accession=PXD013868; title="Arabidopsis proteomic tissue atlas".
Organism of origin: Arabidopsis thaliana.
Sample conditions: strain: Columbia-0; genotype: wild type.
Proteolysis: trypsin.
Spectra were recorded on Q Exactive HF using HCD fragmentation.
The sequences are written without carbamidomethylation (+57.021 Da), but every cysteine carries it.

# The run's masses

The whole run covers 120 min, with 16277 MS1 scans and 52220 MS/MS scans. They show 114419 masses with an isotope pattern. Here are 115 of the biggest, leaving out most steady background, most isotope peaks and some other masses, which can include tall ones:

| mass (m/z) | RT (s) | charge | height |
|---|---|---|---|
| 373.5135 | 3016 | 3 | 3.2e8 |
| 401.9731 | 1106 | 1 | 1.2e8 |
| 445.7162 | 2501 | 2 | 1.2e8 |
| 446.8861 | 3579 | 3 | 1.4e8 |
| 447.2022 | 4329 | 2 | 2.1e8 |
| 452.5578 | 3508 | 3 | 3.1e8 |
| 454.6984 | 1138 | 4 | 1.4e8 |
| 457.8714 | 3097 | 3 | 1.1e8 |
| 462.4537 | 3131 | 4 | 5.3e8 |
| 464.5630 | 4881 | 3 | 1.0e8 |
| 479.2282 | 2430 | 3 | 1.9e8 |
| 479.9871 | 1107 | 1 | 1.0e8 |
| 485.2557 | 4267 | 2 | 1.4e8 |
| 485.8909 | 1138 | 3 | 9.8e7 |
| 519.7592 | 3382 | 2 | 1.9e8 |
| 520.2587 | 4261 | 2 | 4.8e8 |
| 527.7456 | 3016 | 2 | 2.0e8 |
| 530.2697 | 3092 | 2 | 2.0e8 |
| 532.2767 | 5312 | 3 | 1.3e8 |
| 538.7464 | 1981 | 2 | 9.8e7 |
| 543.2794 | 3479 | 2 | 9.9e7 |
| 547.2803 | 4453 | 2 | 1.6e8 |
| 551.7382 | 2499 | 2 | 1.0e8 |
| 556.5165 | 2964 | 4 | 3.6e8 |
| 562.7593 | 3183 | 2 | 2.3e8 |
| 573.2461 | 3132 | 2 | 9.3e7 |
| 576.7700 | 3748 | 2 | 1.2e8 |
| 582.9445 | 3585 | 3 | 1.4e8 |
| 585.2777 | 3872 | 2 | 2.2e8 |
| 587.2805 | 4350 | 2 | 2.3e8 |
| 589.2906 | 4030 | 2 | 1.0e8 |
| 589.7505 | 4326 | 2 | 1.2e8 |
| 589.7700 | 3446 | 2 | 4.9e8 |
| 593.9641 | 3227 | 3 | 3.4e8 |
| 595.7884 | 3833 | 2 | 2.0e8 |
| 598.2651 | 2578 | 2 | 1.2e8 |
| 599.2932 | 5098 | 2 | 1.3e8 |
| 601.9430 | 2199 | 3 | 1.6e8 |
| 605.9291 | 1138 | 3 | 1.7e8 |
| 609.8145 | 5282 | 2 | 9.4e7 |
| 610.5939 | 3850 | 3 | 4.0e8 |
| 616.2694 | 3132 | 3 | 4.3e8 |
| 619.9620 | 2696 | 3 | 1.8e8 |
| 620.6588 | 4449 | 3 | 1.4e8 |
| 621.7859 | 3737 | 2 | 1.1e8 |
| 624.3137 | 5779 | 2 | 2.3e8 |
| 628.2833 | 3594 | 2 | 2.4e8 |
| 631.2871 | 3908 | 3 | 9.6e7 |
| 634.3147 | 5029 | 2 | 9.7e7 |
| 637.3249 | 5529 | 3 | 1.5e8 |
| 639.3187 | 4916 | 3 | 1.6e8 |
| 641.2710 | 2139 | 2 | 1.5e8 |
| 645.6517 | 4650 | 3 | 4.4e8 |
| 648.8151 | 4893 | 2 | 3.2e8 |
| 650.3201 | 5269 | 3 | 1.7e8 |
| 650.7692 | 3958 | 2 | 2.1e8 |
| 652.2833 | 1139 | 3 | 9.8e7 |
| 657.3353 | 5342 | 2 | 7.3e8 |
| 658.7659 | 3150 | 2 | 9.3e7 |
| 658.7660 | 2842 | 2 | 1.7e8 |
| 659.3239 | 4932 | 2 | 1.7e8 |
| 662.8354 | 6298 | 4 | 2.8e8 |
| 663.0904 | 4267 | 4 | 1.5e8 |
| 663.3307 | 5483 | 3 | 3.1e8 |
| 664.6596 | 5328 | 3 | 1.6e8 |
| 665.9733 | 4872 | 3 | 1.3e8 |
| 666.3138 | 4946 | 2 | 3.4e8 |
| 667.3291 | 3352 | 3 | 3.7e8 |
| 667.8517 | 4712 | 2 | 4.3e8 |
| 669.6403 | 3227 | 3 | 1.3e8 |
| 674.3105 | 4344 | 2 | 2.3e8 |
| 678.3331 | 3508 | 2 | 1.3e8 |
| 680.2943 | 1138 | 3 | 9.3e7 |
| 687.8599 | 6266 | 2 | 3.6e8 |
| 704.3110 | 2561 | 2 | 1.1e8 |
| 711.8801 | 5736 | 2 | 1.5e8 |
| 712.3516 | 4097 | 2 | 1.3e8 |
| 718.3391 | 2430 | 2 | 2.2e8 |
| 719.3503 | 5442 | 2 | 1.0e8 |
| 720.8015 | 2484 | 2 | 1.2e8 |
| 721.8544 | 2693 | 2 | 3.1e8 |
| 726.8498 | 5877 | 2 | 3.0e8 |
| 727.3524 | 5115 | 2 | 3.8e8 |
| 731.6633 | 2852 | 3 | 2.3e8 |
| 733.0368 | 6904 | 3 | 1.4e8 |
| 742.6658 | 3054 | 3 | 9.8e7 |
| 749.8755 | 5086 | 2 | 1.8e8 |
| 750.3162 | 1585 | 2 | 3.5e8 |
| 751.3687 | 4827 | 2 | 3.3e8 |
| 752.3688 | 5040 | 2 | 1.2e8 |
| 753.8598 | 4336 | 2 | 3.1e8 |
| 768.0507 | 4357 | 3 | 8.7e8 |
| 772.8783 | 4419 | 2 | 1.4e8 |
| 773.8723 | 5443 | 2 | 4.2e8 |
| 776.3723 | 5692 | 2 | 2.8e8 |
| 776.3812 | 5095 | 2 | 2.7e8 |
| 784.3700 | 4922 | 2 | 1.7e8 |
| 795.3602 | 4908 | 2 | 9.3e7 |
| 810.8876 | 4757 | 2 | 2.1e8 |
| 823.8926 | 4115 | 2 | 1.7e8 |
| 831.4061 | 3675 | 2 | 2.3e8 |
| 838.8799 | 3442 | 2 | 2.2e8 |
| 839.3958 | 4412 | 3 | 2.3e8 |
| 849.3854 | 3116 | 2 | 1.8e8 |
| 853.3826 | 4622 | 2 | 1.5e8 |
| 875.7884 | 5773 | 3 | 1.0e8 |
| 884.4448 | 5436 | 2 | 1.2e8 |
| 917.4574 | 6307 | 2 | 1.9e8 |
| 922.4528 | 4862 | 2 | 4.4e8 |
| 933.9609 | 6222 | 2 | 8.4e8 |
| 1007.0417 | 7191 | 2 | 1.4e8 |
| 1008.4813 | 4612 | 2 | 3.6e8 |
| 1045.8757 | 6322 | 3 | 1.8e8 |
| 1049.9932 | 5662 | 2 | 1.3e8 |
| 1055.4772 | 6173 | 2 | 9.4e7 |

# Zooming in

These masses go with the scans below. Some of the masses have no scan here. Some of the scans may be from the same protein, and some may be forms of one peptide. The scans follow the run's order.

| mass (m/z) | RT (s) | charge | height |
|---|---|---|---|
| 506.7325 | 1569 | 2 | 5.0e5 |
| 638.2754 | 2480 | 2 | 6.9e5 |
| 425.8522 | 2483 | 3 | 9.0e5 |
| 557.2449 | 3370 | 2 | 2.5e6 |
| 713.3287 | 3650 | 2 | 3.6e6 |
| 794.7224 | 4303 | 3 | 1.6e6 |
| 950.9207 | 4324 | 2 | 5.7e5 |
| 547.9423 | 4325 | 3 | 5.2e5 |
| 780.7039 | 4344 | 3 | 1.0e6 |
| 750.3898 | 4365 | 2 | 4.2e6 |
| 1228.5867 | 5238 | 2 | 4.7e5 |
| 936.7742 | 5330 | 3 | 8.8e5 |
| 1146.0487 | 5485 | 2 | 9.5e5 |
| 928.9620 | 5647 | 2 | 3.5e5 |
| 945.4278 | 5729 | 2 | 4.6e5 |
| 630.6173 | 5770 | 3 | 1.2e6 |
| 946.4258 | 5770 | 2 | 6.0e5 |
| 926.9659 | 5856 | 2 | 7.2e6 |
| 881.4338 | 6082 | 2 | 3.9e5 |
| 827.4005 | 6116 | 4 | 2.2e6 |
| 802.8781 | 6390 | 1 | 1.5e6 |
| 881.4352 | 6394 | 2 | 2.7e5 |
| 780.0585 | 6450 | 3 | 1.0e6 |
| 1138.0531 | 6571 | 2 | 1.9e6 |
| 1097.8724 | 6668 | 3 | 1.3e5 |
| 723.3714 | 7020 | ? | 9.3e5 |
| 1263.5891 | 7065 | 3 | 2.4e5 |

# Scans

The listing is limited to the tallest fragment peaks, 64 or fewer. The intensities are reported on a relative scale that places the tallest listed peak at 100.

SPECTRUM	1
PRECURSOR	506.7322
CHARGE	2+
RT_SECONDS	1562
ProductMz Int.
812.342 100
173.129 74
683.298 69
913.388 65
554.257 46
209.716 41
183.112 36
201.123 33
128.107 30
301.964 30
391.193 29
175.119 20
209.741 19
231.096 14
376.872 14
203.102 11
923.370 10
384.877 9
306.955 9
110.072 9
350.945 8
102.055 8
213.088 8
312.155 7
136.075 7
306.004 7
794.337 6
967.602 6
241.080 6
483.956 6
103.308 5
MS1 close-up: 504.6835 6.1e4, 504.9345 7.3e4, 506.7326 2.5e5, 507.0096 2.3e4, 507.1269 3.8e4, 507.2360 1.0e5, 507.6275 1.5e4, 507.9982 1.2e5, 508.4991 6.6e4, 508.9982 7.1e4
Candidates:
* VTEEYSER | 0.99
Protein: Naringenin,2-oxoglutarate 3-dioxygenase (F3H, Q9S818)
Peak assignments: 812.342 = y6, 173.129 = a2, 683.298 = y5, 913.388 = y7, 554.257 = y4, 183.112 = b2-H2O, 201.123 = b2, 391.193 = y3, 175.119 = y1, 231.096 = internal-TE, 203.102 = internal-TE-CO, 102.055 = immonium E, 213.088 = internal-TE-H2O, 312.155 = b3-H2O, 136.075 = immonium Y, 794.337 = y6-H2O

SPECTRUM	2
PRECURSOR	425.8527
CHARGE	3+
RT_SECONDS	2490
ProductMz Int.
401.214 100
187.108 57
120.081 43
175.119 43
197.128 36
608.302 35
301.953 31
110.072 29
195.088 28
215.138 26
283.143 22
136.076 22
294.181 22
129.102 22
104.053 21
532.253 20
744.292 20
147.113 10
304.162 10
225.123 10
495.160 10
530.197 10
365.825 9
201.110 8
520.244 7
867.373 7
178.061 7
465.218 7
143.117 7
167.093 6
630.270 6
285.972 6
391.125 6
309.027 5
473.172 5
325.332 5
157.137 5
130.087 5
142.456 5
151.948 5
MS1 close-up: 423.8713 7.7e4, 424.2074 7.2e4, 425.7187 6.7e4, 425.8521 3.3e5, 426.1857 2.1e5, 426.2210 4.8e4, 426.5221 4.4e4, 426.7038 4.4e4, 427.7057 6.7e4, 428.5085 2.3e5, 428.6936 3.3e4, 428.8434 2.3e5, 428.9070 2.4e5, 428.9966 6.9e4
Candidates:
* DVGHGYDMPER | 0.99
Protein: hypothetical protein (At5g55670, A0A654GBI9)
Peak assignments: 401.214 = y3, 187.108 = a2, 175.119 = y1, 110.072 = immonium H, 195.088 = internal-GH, 136.076 = immonium Y, 104.053 = immonium M, 532.253 = y4, 744.292 = b7, 304.162 = y2, 201.110 = y3 2+, 867.373 = y7, 167.093 = internal-GH-CO, 473.172 = internal-DMPE

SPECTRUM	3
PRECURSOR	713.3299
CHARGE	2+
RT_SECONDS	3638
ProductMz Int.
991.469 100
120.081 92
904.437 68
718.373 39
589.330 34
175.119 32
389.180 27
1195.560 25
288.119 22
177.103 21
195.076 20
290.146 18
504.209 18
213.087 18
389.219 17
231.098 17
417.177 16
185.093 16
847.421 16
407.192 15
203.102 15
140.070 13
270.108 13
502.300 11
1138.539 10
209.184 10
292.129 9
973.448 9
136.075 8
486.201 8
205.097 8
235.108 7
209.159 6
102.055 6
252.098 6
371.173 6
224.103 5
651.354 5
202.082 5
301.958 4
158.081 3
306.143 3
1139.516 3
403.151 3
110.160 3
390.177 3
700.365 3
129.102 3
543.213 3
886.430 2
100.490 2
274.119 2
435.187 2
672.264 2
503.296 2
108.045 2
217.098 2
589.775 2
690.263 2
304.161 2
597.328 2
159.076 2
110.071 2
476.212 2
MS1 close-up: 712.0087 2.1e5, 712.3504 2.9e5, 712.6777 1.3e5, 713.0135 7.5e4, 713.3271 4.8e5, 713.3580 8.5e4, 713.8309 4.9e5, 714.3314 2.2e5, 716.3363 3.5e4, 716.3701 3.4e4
Candidates:
* ETGFSGEESIVDR | 0.99
Protein: Uncharacterized protein (AN1_LOCUS793, A0A654E9J1)
Peak assignments: 991.469 = y9, 120.081 = immonium F, 904.437 = y8, 718.373 = y6, 589.330 = y5, 175.119 = y1, 1195.560 = y11, 288.119 = b3, 177.103 = internal-GF-CO, 290.146 = y2, 504.209 = b5-H2O, 213.087 = b2-H2O, 231.098 = b2, 417.177 = b4-H2O, 847.421 = y7, 407.192 = a4, 203.102 = a2, 270.108 = b3-H2O, 502.300 = y4, 1138.539 = y10, 292.129 = internal-GFS, 205.097 = internal-GF, 235.108 = internal-FS, 102.055 = a1, 306.143 = internal-TGF, 700.365 = y6-H2O, 886.430 = y8-H2O, 274.119 = internal-GFS-H2O, 435.187 = b4, 217.098 = internal-FS-H2O, 589.775 = y11-NH3 2+, 159.076 = internal-TG

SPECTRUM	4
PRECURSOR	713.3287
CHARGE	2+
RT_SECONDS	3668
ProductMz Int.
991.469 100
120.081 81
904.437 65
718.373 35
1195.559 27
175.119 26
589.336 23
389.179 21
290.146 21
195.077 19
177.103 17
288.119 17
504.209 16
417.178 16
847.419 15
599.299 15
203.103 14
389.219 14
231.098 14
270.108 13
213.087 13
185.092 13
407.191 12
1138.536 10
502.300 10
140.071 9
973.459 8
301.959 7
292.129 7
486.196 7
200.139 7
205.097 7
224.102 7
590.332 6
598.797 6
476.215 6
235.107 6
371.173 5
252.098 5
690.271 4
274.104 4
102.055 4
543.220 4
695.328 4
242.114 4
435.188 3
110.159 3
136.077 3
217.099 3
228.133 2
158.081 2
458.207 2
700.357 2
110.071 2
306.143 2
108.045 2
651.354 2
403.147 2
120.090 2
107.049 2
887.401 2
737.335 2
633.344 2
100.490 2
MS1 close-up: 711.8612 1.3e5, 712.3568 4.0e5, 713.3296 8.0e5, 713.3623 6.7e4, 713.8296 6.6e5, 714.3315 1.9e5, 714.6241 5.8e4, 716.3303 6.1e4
Same precursor as scan 3. Recurring here: that scan's y4, y5, y6, y7, y8, y9, y10 and y11.
Candidates:
* ETGFSGEESIVDR | 0.99
Protein: Uncharacterized protein (AN1_LOCUS793, A0A654E9J1)
Peak assignments: 991.469 = y9, 120.081 = immonium F, 904.437 = y8, 718.373 = y6, 1195.559 = y11, 175.119 = y1, 589.336 = y5, 290.146 = y2, 177.103 = internal-GF-CO, 288.119 = b3, 504.209 = b5-H2O, 417.178 = b4-H2O, 847.419 = y7, 203.103 = a2, 231.098 = b2, 270.108 = b3-H2O, 213.087 = b2-H2O, 407.191 = a4, 1138.536 = y10, 502.300 = y4, 973.459 = y9-H2O, 292.129 = internal-GFS, 205.097 = internal-GF, 235.107 = internal-FS, 690.271 = b7-H2O, 274.104 = internal-SGE, 102.055 = a1, 435.188 = b4, 217.099 = internal-FS-H2O, 700.357 = y6-H2O, 306.143 = internal-TGF, 403.147 = internal-SGEE

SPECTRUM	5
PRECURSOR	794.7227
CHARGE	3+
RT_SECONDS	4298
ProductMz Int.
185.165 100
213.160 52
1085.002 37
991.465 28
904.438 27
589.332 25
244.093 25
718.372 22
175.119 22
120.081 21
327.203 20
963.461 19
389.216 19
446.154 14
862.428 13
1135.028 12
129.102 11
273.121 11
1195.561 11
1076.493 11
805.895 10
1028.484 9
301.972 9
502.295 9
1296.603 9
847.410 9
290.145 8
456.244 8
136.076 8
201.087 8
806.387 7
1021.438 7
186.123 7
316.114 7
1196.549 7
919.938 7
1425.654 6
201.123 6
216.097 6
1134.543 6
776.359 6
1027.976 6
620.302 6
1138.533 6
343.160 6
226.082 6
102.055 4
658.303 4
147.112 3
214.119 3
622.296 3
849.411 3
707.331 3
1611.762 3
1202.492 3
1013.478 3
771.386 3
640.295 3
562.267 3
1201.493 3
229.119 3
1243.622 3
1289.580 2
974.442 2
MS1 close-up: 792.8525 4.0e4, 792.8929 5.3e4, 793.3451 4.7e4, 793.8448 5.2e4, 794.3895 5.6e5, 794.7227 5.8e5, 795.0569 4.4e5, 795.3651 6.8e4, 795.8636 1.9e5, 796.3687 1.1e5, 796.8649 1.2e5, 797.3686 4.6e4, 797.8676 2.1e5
Candidates:
* IVNESDIGKETGFSGEESIVDR as its M+1 isotope | 0.99
Protein: Uncharacterized protein (AN1_LOCUS793, A0A654E9J1)
Peak assignments: 185.165 = a2, 213.160 = b2, 1085.002 = y20 2+, 991.465 = y9, 904.438 = y8, 589.332 = y5, 244.093 = internal-NE, 718.372 = y6, 175.119 = y1, 120.081 = immonium F, 327.203 = b3, 963.461 = y18 2+, 389.216 = y3, 446.154 = internal-NESD, 862.428 = y16 2+, 273.121 = y2-NH3, 1195.561 = y11, 1076.493 = y20-NH3 2+, 805.895 = y15 2+, 1028.484 = y19 2+ 13C, 502.295 = y4, 1296.603 = y12, 847.410 = y7, 290.145 = y2, 456.244 = b4, 186.123 = internal-GK, 316.114 = internal-GEE, 919.938 = y17 2+, 1425.654 = y13, 201.123 = internal-SI, 216.097 = internal-NE-CO, 1134.543 = y21 2+, 1027.976 = y19 2+, 1138.533 = y10, 343.160 = internal-VNE, 226.082 = internal-NE-H2O, 102.055 = immonium E, 658.303 = b6, 214.119 = internal-VN, 771.386 = b7, 640.295 = b6-H2O, 229.119 = internal-DI, 1243.622 = b12, 974.442 = y9-NH3

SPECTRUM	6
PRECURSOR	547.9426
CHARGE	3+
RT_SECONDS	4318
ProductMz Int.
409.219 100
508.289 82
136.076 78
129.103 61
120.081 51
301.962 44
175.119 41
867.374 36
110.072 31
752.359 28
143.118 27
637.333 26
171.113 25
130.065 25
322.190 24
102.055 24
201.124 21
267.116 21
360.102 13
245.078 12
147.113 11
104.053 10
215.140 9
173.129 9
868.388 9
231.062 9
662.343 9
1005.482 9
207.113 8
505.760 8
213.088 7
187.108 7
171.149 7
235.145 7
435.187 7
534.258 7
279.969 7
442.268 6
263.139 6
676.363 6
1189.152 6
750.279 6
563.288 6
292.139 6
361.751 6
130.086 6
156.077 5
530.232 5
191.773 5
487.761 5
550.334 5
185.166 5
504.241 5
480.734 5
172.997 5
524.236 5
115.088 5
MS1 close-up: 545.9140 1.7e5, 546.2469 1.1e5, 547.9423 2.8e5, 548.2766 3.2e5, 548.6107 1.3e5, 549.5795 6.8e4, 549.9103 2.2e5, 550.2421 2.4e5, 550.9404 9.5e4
Candidates:
* VKDVYGLDDEVSFR | 0.98
Protein: DNA mismatch repair protein MSH1, mitochondrial (MSH1, Q84LK0)
Peak assignments: 409.219 = y3, 508.289 = y4, 136.076 = immonium Y, 120.081 = immonium F, 175.119 = y1, 867.374 = y7, 752.359 = y6, 143.118 = internal-GL-CO, 637.333 = y5, 171.113 = internal-GL, 322.190 = y2, 102.055 = immonium E, 360.102 = internal-DDE, 245.078 = internal-DE, 231.062 = internal-DD, 662.343 = b6, 1005.482 = b9, 187.108 = internal-VS, 235.145 = internal-VY-CO, 435.187 = internal-DVYG, 442.268 = b4, 263.139 = internal-VY

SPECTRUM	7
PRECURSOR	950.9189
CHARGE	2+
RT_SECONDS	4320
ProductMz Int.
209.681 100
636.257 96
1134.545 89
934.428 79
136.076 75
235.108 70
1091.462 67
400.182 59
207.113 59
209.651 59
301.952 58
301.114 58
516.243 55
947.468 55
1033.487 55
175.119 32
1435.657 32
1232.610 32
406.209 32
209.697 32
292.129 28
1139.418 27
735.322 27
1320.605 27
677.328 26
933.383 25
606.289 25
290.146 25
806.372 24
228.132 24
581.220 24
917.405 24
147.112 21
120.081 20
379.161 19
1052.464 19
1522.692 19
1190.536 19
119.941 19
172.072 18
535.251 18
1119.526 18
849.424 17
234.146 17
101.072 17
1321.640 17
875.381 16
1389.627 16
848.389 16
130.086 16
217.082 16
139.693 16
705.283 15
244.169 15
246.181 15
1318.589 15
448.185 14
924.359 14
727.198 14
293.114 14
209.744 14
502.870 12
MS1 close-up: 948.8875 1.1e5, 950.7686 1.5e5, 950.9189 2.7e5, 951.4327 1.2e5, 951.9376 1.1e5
Candidates:
* YAGSSN[+0.9840]WTVQEAAECVK | 0.99
Protein: Enoyl-[acyl-carrier-protein] reductase [NADH], chloroplastic (MOD1, Q9SLA8)
Peak assignments: 1134.545 = y10, 934.428 = y8, 136.076 = immonium Y, 235.108 = b2, 400.182 = internal-QEAA, 207.113 = a2, 1033.487 = y9, 1435.657 = y12, 406.209 = y3, 292.129 = b3, 677.328 = y6, 606.289 = y5, 806.372 = y7, 581.220 = b6, 917.405 = y8-NH3, 147.112 = y1, 379.161 = b4, 1522.692 = y13, 535.251 = y4, 101.072 = immonium Q, 130.086 = y1-NH3, 246.181 = y2, 448.185 = b5-H2O

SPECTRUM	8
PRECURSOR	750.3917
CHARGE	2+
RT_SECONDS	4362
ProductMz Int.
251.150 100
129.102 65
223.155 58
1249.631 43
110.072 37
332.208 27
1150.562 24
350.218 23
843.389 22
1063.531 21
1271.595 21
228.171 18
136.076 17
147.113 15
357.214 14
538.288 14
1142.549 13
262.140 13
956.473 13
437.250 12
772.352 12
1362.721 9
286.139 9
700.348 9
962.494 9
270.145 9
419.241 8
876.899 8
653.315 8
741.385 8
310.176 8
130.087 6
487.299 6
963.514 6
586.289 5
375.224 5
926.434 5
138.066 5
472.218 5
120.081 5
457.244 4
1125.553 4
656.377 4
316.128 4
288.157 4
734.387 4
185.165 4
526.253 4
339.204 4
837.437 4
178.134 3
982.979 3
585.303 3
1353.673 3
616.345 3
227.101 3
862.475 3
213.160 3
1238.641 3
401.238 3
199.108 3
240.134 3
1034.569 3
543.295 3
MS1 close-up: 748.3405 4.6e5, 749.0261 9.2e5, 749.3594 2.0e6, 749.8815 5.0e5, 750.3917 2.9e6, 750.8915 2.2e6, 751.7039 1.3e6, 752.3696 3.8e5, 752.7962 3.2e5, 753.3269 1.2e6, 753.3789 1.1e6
Candidates:
* HLVSPEAIDYLDK | 0.99
Protein: Casein kinase II subunit alpha-2 (CKA2, Q08466)
Peak assignments: 251.150 = b2, 129.102 = y1-H2O, 223.155 = a2, 1249.631 = y11, 110.072 = immonium H, 332.208 = b3-H2O, 1150.562 = y10, 350.218 = b3, 1063.531 = y9, 136.076 = immonium Y, 147.113 = y1, 357.214 = y3-H2O, 538.288 = y4, 262.140 = y2, 437.250 = b4, 1362.721 = y12, 962.494 = b9, 419.241 = b4-H2O, 653.315 = y5, 741.385 = precursor-H2O 2+, 130.087 = y1-NH3, 375.224 = y3, 1125.553 = b10, 734.387 = b7, 185.165 = internal-LV-CO, 526.253 = internal-PEAID, 837.437 = y7, 1353.673 = b12, 227.101 = internal-PE, 213.160 = internal-LV, 1238.641 = b11, 199.108 = internal-PE-CO
Probable co-eluting peptide: TSVLVSEEDEEATFVEPSKR/3 at m/z 751.37, with 288.157 = b3, 401.238 = b4, 487.299 = y4, 616.345 = y5, 862.475 = y7, 1034.569 = y9

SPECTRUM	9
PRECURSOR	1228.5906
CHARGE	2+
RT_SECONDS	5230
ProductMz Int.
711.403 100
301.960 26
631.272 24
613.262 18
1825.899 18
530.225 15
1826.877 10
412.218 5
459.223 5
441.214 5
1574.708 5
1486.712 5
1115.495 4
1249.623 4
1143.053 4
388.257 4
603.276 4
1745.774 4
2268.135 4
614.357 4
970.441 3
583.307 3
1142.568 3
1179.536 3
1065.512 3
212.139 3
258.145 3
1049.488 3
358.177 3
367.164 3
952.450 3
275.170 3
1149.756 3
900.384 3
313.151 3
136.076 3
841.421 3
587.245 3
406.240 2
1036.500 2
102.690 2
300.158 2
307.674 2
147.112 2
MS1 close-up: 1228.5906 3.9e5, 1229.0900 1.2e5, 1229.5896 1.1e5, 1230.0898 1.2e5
Candidates:
* N[+0.9840]GPPYTPLEFEQQQDPPELQK | 0.95
Protein: GBF-interacting protein 1 N-terminal domain-containing protein (Q9LVK1)
Peak assignments: 711.403 = y6, 631.272 = b6, 613.262 = b6-H2O, 1825.899 = y15, 530.225 = b5, 459.223 = internal-PPYT, 1486.712 = y12, 388.257 = y3, 603.276 = a6, 1745.774 = b15, 614.357 = y5, 970.441 = b9, 1142.568 = y19 2+, 1065.512 = y9-NH3, 258.145 = y2-NH3, 358.177 = internal-PPY, 367.164 = b4, 952.450 = b9-H2O, 275.170 = y2, 136.076 = immonium Y, 841.421 = b8, 1036.500 = y17-H2O 2+, 147.112 = y1

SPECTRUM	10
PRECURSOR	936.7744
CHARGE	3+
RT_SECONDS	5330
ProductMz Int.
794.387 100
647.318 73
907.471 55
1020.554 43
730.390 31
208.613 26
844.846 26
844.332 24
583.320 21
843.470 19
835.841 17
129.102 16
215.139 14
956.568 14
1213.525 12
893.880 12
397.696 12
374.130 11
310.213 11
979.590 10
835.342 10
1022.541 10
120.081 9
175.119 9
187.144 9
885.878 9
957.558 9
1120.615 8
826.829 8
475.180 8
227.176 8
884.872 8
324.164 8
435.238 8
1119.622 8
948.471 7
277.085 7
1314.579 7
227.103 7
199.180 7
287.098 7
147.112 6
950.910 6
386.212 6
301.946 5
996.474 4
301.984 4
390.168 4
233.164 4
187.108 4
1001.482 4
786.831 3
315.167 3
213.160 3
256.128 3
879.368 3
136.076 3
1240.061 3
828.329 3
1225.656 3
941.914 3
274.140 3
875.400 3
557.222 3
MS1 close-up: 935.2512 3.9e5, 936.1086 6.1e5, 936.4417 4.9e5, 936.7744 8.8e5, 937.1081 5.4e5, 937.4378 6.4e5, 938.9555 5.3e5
Candidates:
* LTICEGHDGTETSNGDVLIFPDM[+15.9949]IR as its M+2 isotope | 0.98
Protein: Sucrase/ferredoxin-like family protein (C24_LOCUS19318, A0A5S9XW38)
Peak assignments: 794.387 = y6, 647.318 = y5, 907.471 = y7, 1020.554 = y8, 730.390 = y6-CH4SO, 583.320 = y5-CH4SO, 843.470 = y7-CH4SO, 835.841 = b16-NH3 2+, 215.139 = b2, 1213.525 = b11, 893.880 = b17 2+, 397.696 = y6 2+, 374.130 = internal-SNGD, 310.213 = b3-H2O, 835.342 = b16-H2O 2+, 120.081 = immonium F, 175.119 = y1, 187.144 = a2, 1120.615 = y9 13C, 227.176 = internal-LI, 884.872 = b17-H2O 2+, 324.164 = y5 2+, 435.238 = y3, 1119.622 = y9, 199.180 = internal-LI-CO, 287.098 = internal-NGD, 786.831 = b15 2+, 213.160 = internal-VL, 941.914 = b18-NH3 2+

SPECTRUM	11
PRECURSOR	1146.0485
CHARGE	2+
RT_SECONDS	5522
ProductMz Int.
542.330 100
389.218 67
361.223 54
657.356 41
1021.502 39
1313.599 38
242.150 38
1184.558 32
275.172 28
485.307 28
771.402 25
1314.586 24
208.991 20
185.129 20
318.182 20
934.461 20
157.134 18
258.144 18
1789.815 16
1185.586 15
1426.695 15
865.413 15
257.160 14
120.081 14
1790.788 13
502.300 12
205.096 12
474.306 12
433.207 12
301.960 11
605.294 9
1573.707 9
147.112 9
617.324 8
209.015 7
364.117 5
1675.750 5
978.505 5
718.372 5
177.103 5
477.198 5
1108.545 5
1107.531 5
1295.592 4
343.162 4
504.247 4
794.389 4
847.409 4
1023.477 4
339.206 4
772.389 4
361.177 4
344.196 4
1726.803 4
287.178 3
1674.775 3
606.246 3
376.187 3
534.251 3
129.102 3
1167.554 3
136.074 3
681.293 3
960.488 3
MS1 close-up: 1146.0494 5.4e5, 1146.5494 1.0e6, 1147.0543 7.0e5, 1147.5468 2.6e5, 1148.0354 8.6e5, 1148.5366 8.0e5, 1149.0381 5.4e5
Candidates:
* AIGFIDTM[+15.9949]IEYSYNN[+0.9840]GPIQK | 0.99
Protein: Enoyl-[acyl-carrier-protein] reductase [NADH], chloroplastic (MOD1, Q9SLA8)
Peak assignments: 542.330 = y5, 389.218 = b4, 361.223 = a4, 657.356 = y6, 1021.502 = y9, 1313.599 = y11, 242.150 = b3, 1184.558 = y10, 275.172 = y2, 485.307 = y4, 771.402 = y7, 185.129 = b2, 318.182 = internal-IGF, 934.461 = y8, 157.134 = a2, 258.144 = y2-NH3, 1789.815 = y15, 1426.695 = y12, 865.413 = b8, 257.160 = y2-H2O, 120.081 = immonium F, 502.300 = b5, 205.096 = internal-GF, 474.306 = a5, 433.207 = internal-GFID, 1573.707 = y13, 147.112 = y1, 617.324 = b6, 364.117 = internal-DTM[+15.9949], 978.505 = b9, 718.372 = b7, 177.103 = internal-GF-CO, 477.198 = internal-IDTM[+15.9949], 1107.531 = b10, 1295.592 = y11-H2O, 847.409 = b8-H2O, 1674.775 = y14, 376.187 = internal-FID, 129.102 = y1-H2O, 1167.554 = y10-NH3, 136.074 = immonium Y, 960.488 = b9-H2O

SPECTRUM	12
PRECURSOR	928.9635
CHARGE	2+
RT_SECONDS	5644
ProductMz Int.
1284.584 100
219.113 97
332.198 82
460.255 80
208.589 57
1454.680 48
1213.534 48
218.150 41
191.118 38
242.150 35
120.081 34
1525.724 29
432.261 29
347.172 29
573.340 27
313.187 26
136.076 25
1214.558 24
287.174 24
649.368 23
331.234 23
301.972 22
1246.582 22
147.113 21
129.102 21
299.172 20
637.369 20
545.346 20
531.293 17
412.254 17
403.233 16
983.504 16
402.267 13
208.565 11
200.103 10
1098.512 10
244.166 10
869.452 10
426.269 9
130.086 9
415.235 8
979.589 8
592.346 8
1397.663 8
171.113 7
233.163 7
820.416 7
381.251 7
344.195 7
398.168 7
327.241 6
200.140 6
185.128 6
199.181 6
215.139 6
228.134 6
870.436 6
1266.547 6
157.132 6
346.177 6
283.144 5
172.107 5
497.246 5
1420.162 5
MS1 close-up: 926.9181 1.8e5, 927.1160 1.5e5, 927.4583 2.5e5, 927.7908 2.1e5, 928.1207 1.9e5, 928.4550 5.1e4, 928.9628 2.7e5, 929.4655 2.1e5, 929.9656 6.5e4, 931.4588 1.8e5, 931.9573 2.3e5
Candidates:
* AFIAGIADDNGYGW[+3.9949]AIAK | 0.90
Protein: Enoyl-[acyl-carrier-protein] reductase [NADH], chloroplastic (MOD1, Q9SLA8)
Peak assignments: 1284.584 = y12, 219.113 = b2, 332.198 = b3, 460.255 = b5, 1454.680 = y14, 1213.534 = y11, 218.150 = y2, 191.118 = a2, 242.150 = internal-IAG, 120.081 = immonium F, 1525.724 = y15, 432.261 = a5, 573.340 = b6, 313.187 = internal-AGIA, 136.076 = immonium Y, 649.368 = y6, 331.234 = y3, 147.113 = y1, 129.102 = y1-H2O, 545.346 = a6, 403.233 = b4, 983.504 = y9, 402.267 = y4, 1098.512 = y10, 869.452 = y8, 130.086 = y1-NH3, 592.346 = y5, 1397.663 = y13, 171.113 = internal-GI, 200.140 = y2-H2O, 185.128 = internal-IA, 157.132 = internal-IA-CO

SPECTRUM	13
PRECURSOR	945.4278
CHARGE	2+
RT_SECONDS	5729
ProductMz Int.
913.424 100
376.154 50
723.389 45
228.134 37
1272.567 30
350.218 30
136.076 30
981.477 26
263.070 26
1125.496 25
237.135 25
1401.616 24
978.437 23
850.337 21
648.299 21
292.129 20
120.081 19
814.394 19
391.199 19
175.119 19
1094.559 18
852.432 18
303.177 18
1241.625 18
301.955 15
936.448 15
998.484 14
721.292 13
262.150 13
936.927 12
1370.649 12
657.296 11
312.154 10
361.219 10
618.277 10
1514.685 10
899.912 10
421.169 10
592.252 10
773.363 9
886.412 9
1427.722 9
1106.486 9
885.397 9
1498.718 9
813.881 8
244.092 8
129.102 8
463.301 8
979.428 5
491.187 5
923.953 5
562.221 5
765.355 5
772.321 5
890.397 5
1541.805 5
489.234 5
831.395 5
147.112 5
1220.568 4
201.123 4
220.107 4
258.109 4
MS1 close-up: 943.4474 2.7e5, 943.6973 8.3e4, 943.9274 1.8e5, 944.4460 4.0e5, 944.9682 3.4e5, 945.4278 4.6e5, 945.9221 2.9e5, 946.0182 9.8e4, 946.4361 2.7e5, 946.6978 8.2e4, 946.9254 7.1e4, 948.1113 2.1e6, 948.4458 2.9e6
Candidates:
* M[+15.9949]DLLEFFKEECEQR | 0.99
Protein: ABC transporter I family member 21 (ABCI21, Q9XF19)
Peak assignments: 913.424 = precursor-CH4SO 2+, 376.154 = b3, 1272.567 = y9, 263.070 = b2, 1125.496 = y8, 1401.616 = y10, 978.437 = y7, 850.337 = y6, 120.081 = immonium F, 814.394 = y12 2+, 175.119 = y1, 303.177 = y2, 721.292 = y5, 936.927 = precursor-NH3 2+, 312.154 = b3-CH4SO, 618.277 = b5, 1514.685 = y11, 592.252 = y4, 765.355 = b6, 489.234 = b4

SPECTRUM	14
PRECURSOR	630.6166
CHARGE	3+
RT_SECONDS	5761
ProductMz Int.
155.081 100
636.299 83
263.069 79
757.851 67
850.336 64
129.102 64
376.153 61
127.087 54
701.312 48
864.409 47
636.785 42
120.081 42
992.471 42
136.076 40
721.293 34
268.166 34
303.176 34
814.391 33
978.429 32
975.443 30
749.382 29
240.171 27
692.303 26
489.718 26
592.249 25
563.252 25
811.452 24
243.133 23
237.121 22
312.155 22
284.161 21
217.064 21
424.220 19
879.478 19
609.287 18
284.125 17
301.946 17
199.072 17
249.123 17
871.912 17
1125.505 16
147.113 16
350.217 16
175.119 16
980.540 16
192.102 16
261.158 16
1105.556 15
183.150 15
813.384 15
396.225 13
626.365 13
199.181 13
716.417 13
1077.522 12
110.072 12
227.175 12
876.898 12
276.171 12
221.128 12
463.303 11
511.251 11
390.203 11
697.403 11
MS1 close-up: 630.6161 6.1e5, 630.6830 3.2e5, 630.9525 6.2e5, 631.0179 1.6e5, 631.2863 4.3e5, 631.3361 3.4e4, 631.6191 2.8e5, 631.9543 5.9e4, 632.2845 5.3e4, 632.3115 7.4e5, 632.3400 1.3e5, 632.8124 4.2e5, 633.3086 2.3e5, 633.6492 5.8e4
Same neutral mass as scan 13, at another charge. The peaks in common include that scan's y1, y2, y4, y5, y6, y7, y8 and y12 2+.
Candidates:
* M[+15.9949]DLLEFFKEECEQR | 0.99
Protein: ABC transporter I family member 21 (ABCI21, Q9XF19)
Peak assignments: 263.069 = b2, 757.851 = y11 2+, 850.336 = y6, 376.153 = b3, 701.312 = y10 2+, 636.785 = y9 2+, 120.081 = immonium F, 721.293 = y5, 303.176 = y2, 814.391 = y12 2+, 978.429 = y7, 692.303 = y10-H2O 2+, 489.718 = y7 2+, 592.249 = y4, 563.252 = y8 2+, 312.155 = b3-CH4SO, 609.287 = precursor-CH4SO 3+, 199.072 = b2-CH4SO, 871.912 = y13 2+, 1125.505 = y8, 175.119 = y1, 1105.556 = b9-CH4SO, 390.203 = internal-LEF

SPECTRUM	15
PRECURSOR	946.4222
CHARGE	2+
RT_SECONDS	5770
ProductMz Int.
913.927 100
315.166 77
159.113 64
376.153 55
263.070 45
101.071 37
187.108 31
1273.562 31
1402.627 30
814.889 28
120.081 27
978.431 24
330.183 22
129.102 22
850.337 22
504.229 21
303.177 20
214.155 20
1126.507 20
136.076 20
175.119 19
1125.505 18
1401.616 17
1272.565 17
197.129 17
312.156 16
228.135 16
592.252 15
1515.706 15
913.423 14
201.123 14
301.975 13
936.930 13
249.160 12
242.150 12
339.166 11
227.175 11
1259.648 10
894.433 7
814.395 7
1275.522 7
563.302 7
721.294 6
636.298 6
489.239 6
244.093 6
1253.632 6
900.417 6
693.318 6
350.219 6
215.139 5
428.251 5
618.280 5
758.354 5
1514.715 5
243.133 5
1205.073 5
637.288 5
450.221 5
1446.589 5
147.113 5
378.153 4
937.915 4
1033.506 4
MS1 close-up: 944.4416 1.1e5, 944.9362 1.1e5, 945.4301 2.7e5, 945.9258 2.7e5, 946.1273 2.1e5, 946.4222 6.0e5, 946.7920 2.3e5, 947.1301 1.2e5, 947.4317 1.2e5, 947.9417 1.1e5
Candidates:
* M[+15.9949]DLLEFFKEECEQR as its M+2 isotope | 0.99
Protein: ABC transporter I family member 21 (ABCI21, Q9XF19)
Peak assignments: 913.927 = precursor-CH4SO 2+ 13C, 376.153 = b3, 263.070 = b2, 101.071 = immonium Q, 1273.562 = y9 13C, 1402.627 = y10 13C, 120.081 = immonium F, 978.431 = y7, 850.337 = y6, 303.177 = y2, 1126.507 = y8 13C, 175.119 = y1, 1125.505 = y8, 1401.616 = y10, 1272.565 = y9, 312.156 = b3-CH4SO, 592.252 = y4, 913.423 = precursor-CH4SO 2+, 814.395 = y12 2+, 721.294 = y5, 489.239 = b4, 618.280 = b5

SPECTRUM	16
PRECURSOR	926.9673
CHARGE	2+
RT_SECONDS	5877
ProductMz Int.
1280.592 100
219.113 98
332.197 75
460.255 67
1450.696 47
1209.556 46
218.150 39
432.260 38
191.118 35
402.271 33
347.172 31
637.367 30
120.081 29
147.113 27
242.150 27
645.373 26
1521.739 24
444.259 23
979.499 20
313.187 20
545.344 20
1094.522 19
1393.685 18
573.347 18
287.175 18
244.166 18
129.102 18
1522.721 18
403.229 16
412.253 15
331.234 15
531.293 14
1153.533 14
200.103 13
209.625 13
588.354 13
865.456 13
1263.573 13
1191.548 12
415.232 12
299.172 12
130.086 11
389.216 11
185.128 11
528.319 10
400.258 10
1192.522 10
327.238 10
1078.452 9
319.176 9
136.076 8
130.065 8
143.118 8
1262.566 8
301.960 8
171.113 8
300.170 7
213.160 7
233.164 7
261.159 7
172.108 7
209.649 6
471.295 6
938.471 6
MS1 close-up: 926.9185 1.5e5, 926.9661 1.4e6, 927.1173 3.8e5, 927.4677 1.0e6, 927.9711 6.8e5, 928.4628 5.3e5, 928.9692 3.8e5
Against scan 12, this peptide measures about 3.99 Da lighter. Shared peaks include scan 12's b2, b3, b4, b5, y1, y2, y3 and y4. Moved by the same mass: that scan's y5 to 588.354, y6 to 645.373, y8 to 865.456, y9 to 979.499, y10 to 1094.522.
Candidates:
* AFIAGIADDNGYGWAIAK | 0.99
Protein: Enoyl-[acyl-carrier-protein] reductase [NADH], chloroplastic (MOD1, Q9SLA8)
Peak assignments: 1280.592 = y12, 219.113 = b2, 332.197 = b3, 460.255 = b5, 1450.696 = y14, 1209.556 = y11, 218.150 = y2, 432.260 = a5, 191.118 = a2, 402.271 = y4, 120.081 = immonium F, 147.113 = y1, 242.150 = internal-IAG, 645.373 = y6, 1521.739 = y15, 979.499 = y9, 313.187 = internal-AGIA, 1094.522 = y10, 1393.685 = y13, 129.102 = y1-H2O, 403.229 = b4, 331.234 = y3, 588.354 = y5, 865.456 = y8, 1263.573 = y12-NH3, 130.086 = y1-NH3, 389.216 = internal-FIAG, 185.128 = internal-IA, 1192.522 = y11-NH3, 136.076 = immonium Y, 143.118 = internal-GI-CO, 171.113 = internal-GI, 233.164 = internal-FI-CO, 261.159 = internal-FI

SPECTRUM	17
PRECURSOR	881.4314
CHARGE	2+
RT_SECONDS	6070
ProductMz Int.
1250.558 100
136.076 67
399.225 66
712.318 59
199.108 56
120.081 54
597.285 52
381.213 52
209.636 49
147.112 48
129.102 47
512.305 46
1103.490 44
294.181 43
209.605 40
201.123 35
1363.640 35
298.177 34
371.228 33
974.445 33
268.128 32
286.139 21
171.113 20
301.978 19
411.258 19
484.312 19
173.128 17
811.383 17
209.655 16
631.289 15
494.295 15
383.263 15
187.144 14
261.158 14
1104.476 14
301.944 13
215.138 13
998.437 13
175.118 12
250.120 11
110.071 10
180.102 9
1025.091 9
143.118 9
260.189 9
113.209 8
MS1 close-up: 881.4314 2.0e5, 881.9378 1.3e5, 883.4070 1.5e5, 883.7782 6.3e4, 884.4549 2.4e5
Candidates:
* TPSLIFEYVN[+0.9840]STDFK | 0.99
Protein: Casein kinase II subunit alpha-2 (CKA2, Q08466) (or a close relative)
Peak assignments: 1250.558 = y10, 136.076 = immonium Y, 399.225 = b4, 712.318 = y6, 199.108 = b2, 120.081 = immonium F, 597.285 = y5, 381.213 = b4-H2O, 147.112 = y1, 129.102 = y1-H2O, 512.305 = b5, 1103.490 = y9, 294.181 = y2, 201.123 = internal-SL, 1363.640 = y11, 298.177 = internal-PSL, 371.228 = a4, 974.445 = y8, 268.128 = b3-H2O, 286.139 = b3, 171.113 = a2, 411.258 = internal-PSLI, 484.312 = a5, 173.128 = internal-SL-CO, 811.383 = y7, 494.295 = b5-H2O, 261.158 = internal-IF

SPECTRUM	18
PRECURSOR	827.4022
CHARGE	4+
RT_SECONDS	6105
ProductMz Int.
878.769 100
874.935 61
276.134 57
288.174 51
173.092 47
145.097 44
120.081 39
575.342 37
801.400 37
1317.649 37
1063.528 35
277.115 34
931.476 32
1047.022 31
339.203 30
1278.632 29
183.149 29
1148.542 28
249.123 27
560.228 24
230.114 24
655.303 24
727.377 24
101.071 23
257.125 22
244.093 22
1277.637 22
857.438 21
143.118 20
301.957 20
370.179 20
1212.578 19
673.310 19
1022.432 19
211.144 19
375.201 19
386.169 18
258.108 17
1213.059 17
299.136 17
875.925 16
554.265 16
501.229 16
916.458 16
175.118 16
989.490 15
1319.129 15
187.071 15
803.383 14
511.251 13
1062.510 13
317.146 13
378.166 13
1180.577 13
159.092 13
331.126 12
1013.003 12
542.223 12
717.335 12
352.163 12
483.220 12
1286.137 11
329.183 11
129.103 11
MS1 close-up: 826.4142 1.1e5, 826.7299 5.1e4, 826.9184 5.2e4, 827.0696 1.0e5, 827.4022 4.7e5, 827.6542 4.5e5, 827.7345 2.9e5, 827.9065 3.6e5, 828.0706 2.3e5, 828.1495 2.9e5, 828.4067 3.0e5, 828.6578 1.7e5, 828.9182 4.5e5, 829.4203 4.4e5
Candidates:
* TAGSAGDIPLQGDFSAEHM[+15.9949]IFGVEGIDPFRR | 0.90
Protein: ABC transporter I family member 21 (ABCI21, Q9XF19)
Peak assignments: 878.769 = y23 3+, 288.174 = y4 2+, 173.092 = b2, 145.097 = a2, 120.081 = immonium F, 575.342 = y4, 1317.649 = y23 2+, 339.203 = internal-PLQ, 1148.542 = y20 2+, 560.228 = b7, 230.114 = b3, 655.303 = b8-H2O, 101.071 = immonium Q, 244.093 = internal-AGD, 370.179 = b5-H2O, 1212.578 = y21 2+, 673.310 = b8, 299.136 = b4-H2O, 916.458 = y24 3+, 175.118 = y1, 511.251 = internal-PLQGD, 1062.510 = y18 2+, 317.146 = b4, 1180.577 = y21-CH4SO 2+, 331.126 = internal-SAGD, 542.223 = b7-H2O

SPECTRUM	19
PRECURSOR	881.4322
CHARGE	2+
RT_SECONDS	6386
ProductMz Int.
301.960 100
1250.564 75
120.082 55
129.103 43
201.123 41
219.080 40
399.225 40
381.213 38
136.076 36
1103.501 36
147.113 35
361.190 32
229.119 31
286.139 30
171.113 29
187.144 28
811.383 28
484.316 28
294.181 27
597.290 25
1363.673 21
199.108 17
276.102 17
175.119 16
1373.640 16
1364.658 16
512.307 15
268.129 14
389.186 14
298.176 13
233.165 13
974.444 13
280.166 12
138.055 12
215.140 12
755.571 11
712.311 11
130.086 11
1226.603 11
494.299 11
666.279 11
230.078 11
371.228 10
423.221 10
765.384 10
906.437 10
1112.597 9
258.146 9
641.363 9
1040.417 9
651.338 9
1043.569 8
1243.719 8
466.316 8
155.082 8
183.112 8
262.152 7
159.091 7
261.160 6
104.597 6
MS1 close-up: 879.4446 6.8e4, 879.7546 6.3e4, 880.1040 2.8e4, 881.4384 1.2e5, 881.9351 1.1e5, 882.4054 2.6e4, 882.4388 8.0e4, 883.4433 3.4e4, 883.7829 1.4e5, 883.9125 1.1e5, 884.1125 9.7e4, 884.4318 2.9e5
Same precursor as scan 17, but 5 min later. Shared peaks include scan 17's y1, y2, y5, y6, y7, y8, y9 and y10.
Candidates:
* TPSLIFEYVN[+0.9840]STDFK | 0.99
Protein: Casein kinase II subunit alpha-2 (CKA2, Q08466) (or a close relative)
Peak assignments: 1250.564 = y10, 120.082 = immonium F, 129.103 = y1-H2O, 201.123 = internal-SL, 399.225 = b4, 381.213 = b4-H2O, 136.076 = immonium Y, 1103.501 = y9, 147.113 = y1, 286.139 = b3, 171.113 = a2, 811.383 = y7, 484.316 = a5, 294.181 = y2, 597.290 = y5, 199.108 = b2, 512.307 = b5, 268.129 = b3-H2O, 298.176 = internal-PSL, 233.165 = internal-IF-CO, 974.444 = y8, 280.166 = internal-PSL-H2O, 712.311 = y6, 130.086 = y1-NH3, 494.299 = b5-H2O, 371.228 = a4, 258.146 = a3, 641.363 = b6-H2O, 183.112 = internal-SL-H2O, 261.160 = internal-IF

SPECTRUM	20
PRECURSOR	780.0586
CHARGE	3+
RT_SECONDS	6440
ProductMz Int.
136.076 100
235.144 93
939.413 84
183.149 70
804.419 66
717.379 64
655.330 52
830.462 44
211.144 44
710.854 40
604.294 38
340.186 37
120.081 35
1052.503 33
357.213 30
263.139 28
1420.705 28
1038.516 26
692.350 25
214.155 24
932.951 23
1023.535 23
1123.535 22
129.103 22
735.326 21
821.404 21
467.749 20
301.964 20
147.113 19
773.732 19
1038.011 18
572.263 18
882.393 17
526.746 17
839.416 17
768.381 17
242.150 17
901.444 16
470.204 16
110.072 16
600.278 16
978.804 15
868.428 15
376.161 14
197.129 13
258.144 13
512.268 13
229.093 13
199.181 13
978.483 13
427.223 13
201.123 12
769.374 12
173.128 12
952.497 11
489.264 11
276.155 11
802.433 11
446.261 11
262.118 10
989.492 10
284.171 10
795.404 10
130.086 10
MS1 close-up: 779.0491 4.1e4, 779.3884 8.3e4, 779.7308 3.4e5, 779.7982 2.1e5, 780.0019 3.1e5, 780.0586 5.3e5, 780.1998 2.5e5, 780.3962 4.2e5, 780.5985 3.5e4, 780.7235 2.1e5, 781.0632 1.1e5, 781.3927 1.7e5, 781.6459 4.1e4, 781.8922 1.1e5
Candidates:
* YVPLESLDPSLALGFYCQHK as its M+1 isotope | 0.99
Protein: Cysteine protease ATG4b (ATG4B, Q9M1Y0)
Peak assignments: 136.076 = immonium Y, 235.144 = a2, 939.413 = y7, 183.149 = internal-PL-CO, 655.330 = internal-PLESLD, 211.144 = internal-PL, 710.854 = y12 2+, 340.186 = internal-PLE, 120.081 = immonium F, 1052.503 = y8, 263.139 = b2, 1420.705 = y12, 1038.516 = y18 2+ 13C, 692.350 = y18 3+, 932.951 = y16 2+, 1123.535 = y9, 129.103 = y1-H2O, 735.326 = y5, 147.113 = y1, 1038.011 = y18 2+, 572.263 = y4, 882.393 = y6, 526.746 = y8 2+, 242.150 = internal-ALG, 470.204 = y7 2+, 110.072 = immonium H, 868.428 = y15 2+, 197.129 = internal-VP, 201.123 = internal-SL, 173.128 = internal-SL-CO, 802.433 = b7, 989.492 = y17 2+, 284.171 = y2, 130.086 = y1-NH3

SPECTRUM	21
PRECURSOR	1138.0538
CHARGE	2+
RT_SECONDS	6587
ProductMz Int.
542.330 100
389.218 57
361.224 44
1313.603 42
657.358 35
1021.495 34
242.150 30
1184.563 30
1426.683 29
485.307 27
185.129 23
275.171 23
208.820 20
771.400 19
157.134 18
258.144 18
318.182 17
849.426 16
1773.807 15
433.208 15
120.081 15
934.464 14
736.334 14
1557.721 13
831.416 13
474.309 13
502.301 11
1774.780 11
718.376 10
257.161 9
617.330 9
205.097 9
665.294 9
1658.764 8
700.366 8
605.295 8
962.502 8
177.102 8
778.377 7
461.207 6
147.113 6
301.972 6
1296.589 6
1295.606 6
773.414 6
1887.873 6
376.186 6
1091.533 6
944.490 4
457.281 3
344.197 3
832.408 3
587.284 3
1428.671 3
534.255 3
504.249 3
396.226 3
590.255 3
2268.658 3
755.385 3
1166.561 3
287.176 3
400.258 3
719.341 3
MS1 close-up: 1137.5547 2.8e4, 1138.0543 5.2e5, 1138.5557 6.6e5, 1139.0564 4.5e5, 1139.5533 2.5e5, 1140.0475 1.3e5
Relative to scan 11, this peptide measures about 15.99 Da lighter. Shared peaks include that scan's y5, y6, y7, y8, y9, y10, y11 and y12. Shifted by that mass: scan 11's b8 to 849.426, b9 to 962.502, b10 to 1091.533, y13 to 1557.721, y14 to 1658.764.
Candidates:
* AIGFIDTMIEYSYNN[+0.9840]GPIQK | 0.99
Protein: Enoyl-[acyl-carrier-protein] reductase [NADH], chloroplastic (MOD1, Q9SLA8)
Peak assignments: 542.330 = y5, 389.218 = b4, 361.224 = a4, 1313.603 = y11, 657.358 = y6, 1021.495 = y9, 242.150 = b3, 1184.563 = y10, 1426.683 = y12, 485.307 = y4, 185.129 = b2, 275.171 = y2, 771.400 = y7, 157.134 = a2, 258.144 = y2-NH3, 318.182 = internal-IGF, 849.426 = b8, 1773.807 = y15, 433.208 = internal-GFID, 120.081 = immonium F, 934.464 = y8, 1557.721 = y13, 831.416 = b8-H2O, 474.309 = a5, 502.301 = b5, 718.376 = b7, 257.161 = y2-H2O, 617.330 = b6, 205.097 = internal-GF, 1658.764 = y14, 700.366 = b7-H2O, 962.502 = b9, 177.102 = internal-GF-CO, 461.207 = internal-IDTM, 147.113 = y1, 376.186 = internal-FID, 1091.533 = b10, 944.490 = b9-H2O, 396.226 = internal-GPIQ

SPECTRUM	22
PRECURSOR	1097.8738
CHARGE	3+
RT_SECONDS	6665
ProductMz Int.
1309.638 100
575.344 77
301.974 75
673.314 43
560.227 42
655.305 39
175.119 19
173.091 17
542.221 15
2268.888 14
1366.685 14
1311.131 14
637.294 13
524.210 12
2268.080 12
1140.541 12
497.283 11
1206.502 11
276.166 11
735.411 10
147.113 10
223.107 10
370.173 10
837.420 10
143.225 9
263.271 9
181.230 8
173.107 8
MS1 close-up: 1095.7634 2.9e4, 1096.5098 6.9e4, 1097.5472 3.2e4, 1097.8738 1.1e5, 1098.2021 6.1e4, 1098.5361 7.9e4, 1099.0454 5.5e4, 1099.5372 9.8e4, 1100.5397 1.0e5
Candidates:
* TAGSAGDIPLQGDFSAEHMIFGVEGIDPFRR as its M+1 isotope | 0.60
Protein: ABC transporter I family member 21 (ABCI21, Q9XF19), if the peptide is right
Peak assignments: 1309.638 = y23 2+, 575.344 = y4, 673.314 = b8, 560.227 = b7, 655.305 = b8-H2O, 175.119 = y1, 173.091 = b2, 542.221 = b7-H2O, 1140.541 = y20 2+, 370.173 = b5-H2O, 837.420 = y14 2+

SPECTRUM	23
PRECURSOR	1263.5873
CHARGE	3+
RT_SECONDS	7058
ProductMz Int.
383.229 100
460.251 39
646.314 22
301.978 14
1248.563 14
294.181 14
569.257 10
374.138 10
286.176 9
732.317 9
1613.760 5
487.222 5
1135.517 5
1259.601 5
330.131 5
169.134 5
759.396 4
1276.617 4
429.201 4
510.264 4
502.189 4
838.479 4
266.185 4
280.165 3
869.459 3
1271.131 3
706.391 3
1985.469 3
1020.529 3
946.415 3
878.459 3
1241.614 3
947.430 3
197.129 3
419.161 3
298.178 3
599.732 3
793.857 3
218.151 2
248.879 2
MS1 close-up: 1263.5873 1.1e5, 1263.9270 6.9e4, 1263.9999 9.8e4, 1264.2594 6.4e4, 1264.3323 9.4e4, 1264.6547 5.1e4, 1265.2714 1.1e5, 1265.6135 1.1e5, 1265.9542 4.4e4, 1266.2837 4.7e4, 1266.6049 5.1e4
Candidates:
* DRDDPLSFTSNPSTASSPVTVSDYLDNFLGEPTSR as its M+1 isotope | 0.85
Protein: Sucrase/ferredoxin-like family protein (C24_LOCUS19318, A0A5S9XW38)
Peak assignments: 460.251 = y4, 646.314 = y6, 1248.563 = b11, 1613.760 = y14, 1135.517 = y10, 759.396 = y7, 502.189 = b4, 280.165 = internal-PLS-H2O, 1020.529 = y9, 946.415 = b8, 298.178 = internal-PLS, 793.857 = b15-H2O 2+

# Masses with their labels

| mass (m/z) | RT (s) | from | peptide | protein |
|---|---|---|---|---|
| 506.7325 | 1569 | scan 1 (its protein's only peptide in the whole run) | VTEEYSER | F3H (rests on one peptide) |
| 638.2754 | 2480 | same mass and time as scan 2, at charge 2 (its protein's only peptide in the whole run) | DVGHGYDMPER | hypothetical protein (A0A654GBI9) (rests on one peptide) |
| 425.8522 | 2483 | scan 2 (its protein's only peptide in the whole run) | DVGHGYDMPER | hypothetical protein (A0A654GBI9) (rests on one peptide) |
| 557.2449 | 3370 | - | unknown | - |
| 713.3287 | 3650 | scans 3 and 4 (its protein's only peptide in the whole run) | ETGFSGEESIVDR | Uncharacterized protein (A0A654E9J1) (rests on one peptide) |
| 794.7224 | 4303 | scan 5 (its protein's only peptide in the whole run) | IVNESDIGKETGFSGEESIVDR as its M+1 isotope | Uncharacterized protein (A0A654E9J1) (rests on one peptide) |
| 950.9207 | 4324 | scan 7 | YAGSSN[+0.9840]WTVQEAAECVK | MOD1 |
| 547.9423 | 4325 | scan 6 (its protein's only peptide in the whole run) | VKDVYGLDDEVSFR | MSH1 (rests on one peptide) |
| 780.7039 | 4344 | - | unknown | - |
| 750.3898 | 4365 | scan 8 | HLVSPEAIDYLDK | CKA2 |
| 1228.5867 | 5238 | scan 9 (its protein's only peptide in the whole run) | N[+0.9840]GPPYTPLEFEQQQDPPELQK | GBF-interacting protein 1 N-terminal domain-containing protein (Q9LVK1) (rests on one peptide) |
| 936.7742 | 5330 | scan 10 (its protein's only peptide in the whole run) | LTICEGHDGTETSNGDVLIFPDM[+15.9949]IR as its M+2 isotope | Sucrase/ferredoxin-like family protein (A0A5S9XW38) (rests on one peptide) |
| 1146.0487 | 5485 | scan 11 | AIGFIDTM[+15.9949]IEYSYNN[+0.9840]GPIQK | MOD1 |
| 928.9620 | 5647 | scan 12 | AFIAGIADDNGYGW[+3.9949]AIAK | MOD1 |
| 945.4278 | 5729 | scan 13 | M[+15.9949]DLLEFFKEECEQR | ABCI21 |
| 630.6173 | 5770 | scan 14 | M[+15.9949]DLLEFFKEECEQR | ABCI21 |
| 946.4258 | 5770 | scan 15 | M[+15.9949]DLLEFFKEECEQR as its M+2 isotope | ABCI21 |
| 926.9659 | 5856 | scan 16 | AFIAGIADDNGYGWAIAK | MOD1 |
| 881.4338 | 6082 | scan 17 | TPSLIFEYVN[+0.9840]STDFK | CKA2 (or a close relative) |
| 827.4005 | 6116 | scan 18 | TAGSAGDIPLQGDFSAEHM[+15.9949]IFGVEGIDPFRR | ABCI21 |
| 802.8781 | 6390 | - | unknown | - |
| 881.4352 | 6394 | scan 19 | TPSLIFEYVN[+0.9840]STDFK | CKA2 (or a close relative) |
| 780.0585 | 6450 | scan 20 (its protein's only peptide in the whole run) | YVPLESLDPSLALGFYCQHK as its M+1 isotope | ATG4B (rests on one peptide) |
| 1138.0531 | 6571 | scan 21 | AIGFIDTMIEYSYNN[+0.9840]GPIQK | MOD1 |
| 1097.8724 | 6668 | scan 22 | TAGSAGDIPLQGDFSAEHMIFGVEGIDPFRR as its M+1 isotope (uncertain) | ABCI21, if the peptide is right |
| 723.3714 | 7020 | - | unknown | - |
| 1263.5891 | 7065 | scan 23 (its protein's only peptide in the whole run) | DRDDPLSFTSNPSTASSPVTVSDYLDNFLGEPTSR as its M+1 isotope | Sucrase/ferredoxin-like family protein (A0A5S9XW38) (rests on one peptide) |

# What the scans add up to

- Scans 3, 4 and 5: 2 peptides of Uncharacterized protein (AN1_LOCUS793, A0A654E9J1). These scans cover residues 526-547 of its 753 residues.
- Scans 7, 11, 12, 16 and 21: 3 peptides of Enoyl-[acyl-carrier-protein] reductase [NADH], chloroplastic (MOD1, Q9SLA8). These scans cover residues 97-114, 184-200 and 319-338 of its 390 residues.
- Scans 8, 17 and 19: 2 peptides of Casein kinase II subunit alpha-2 (CKA2, Q08466). These scans cover residues 173-187 and 356-368 of its 403 residues. 1 of the peptides could also come from a close relative.
- Scans 10 and 23: 2 peptides of Sucrase/ferredoxin-like family protein (C24_LOCUS19318, A0A5S9XW38). These scans cover residues 6-40 and 129-153 of its 443 residues.
- Scans 13, 14, 15 and 18: 2 peptides of ABC transporter I family member 21 (ABCI21, Q9XF19). These scans cover residues 100-130 and 184-197 of its 282 residues. Scan 22 may belong here too.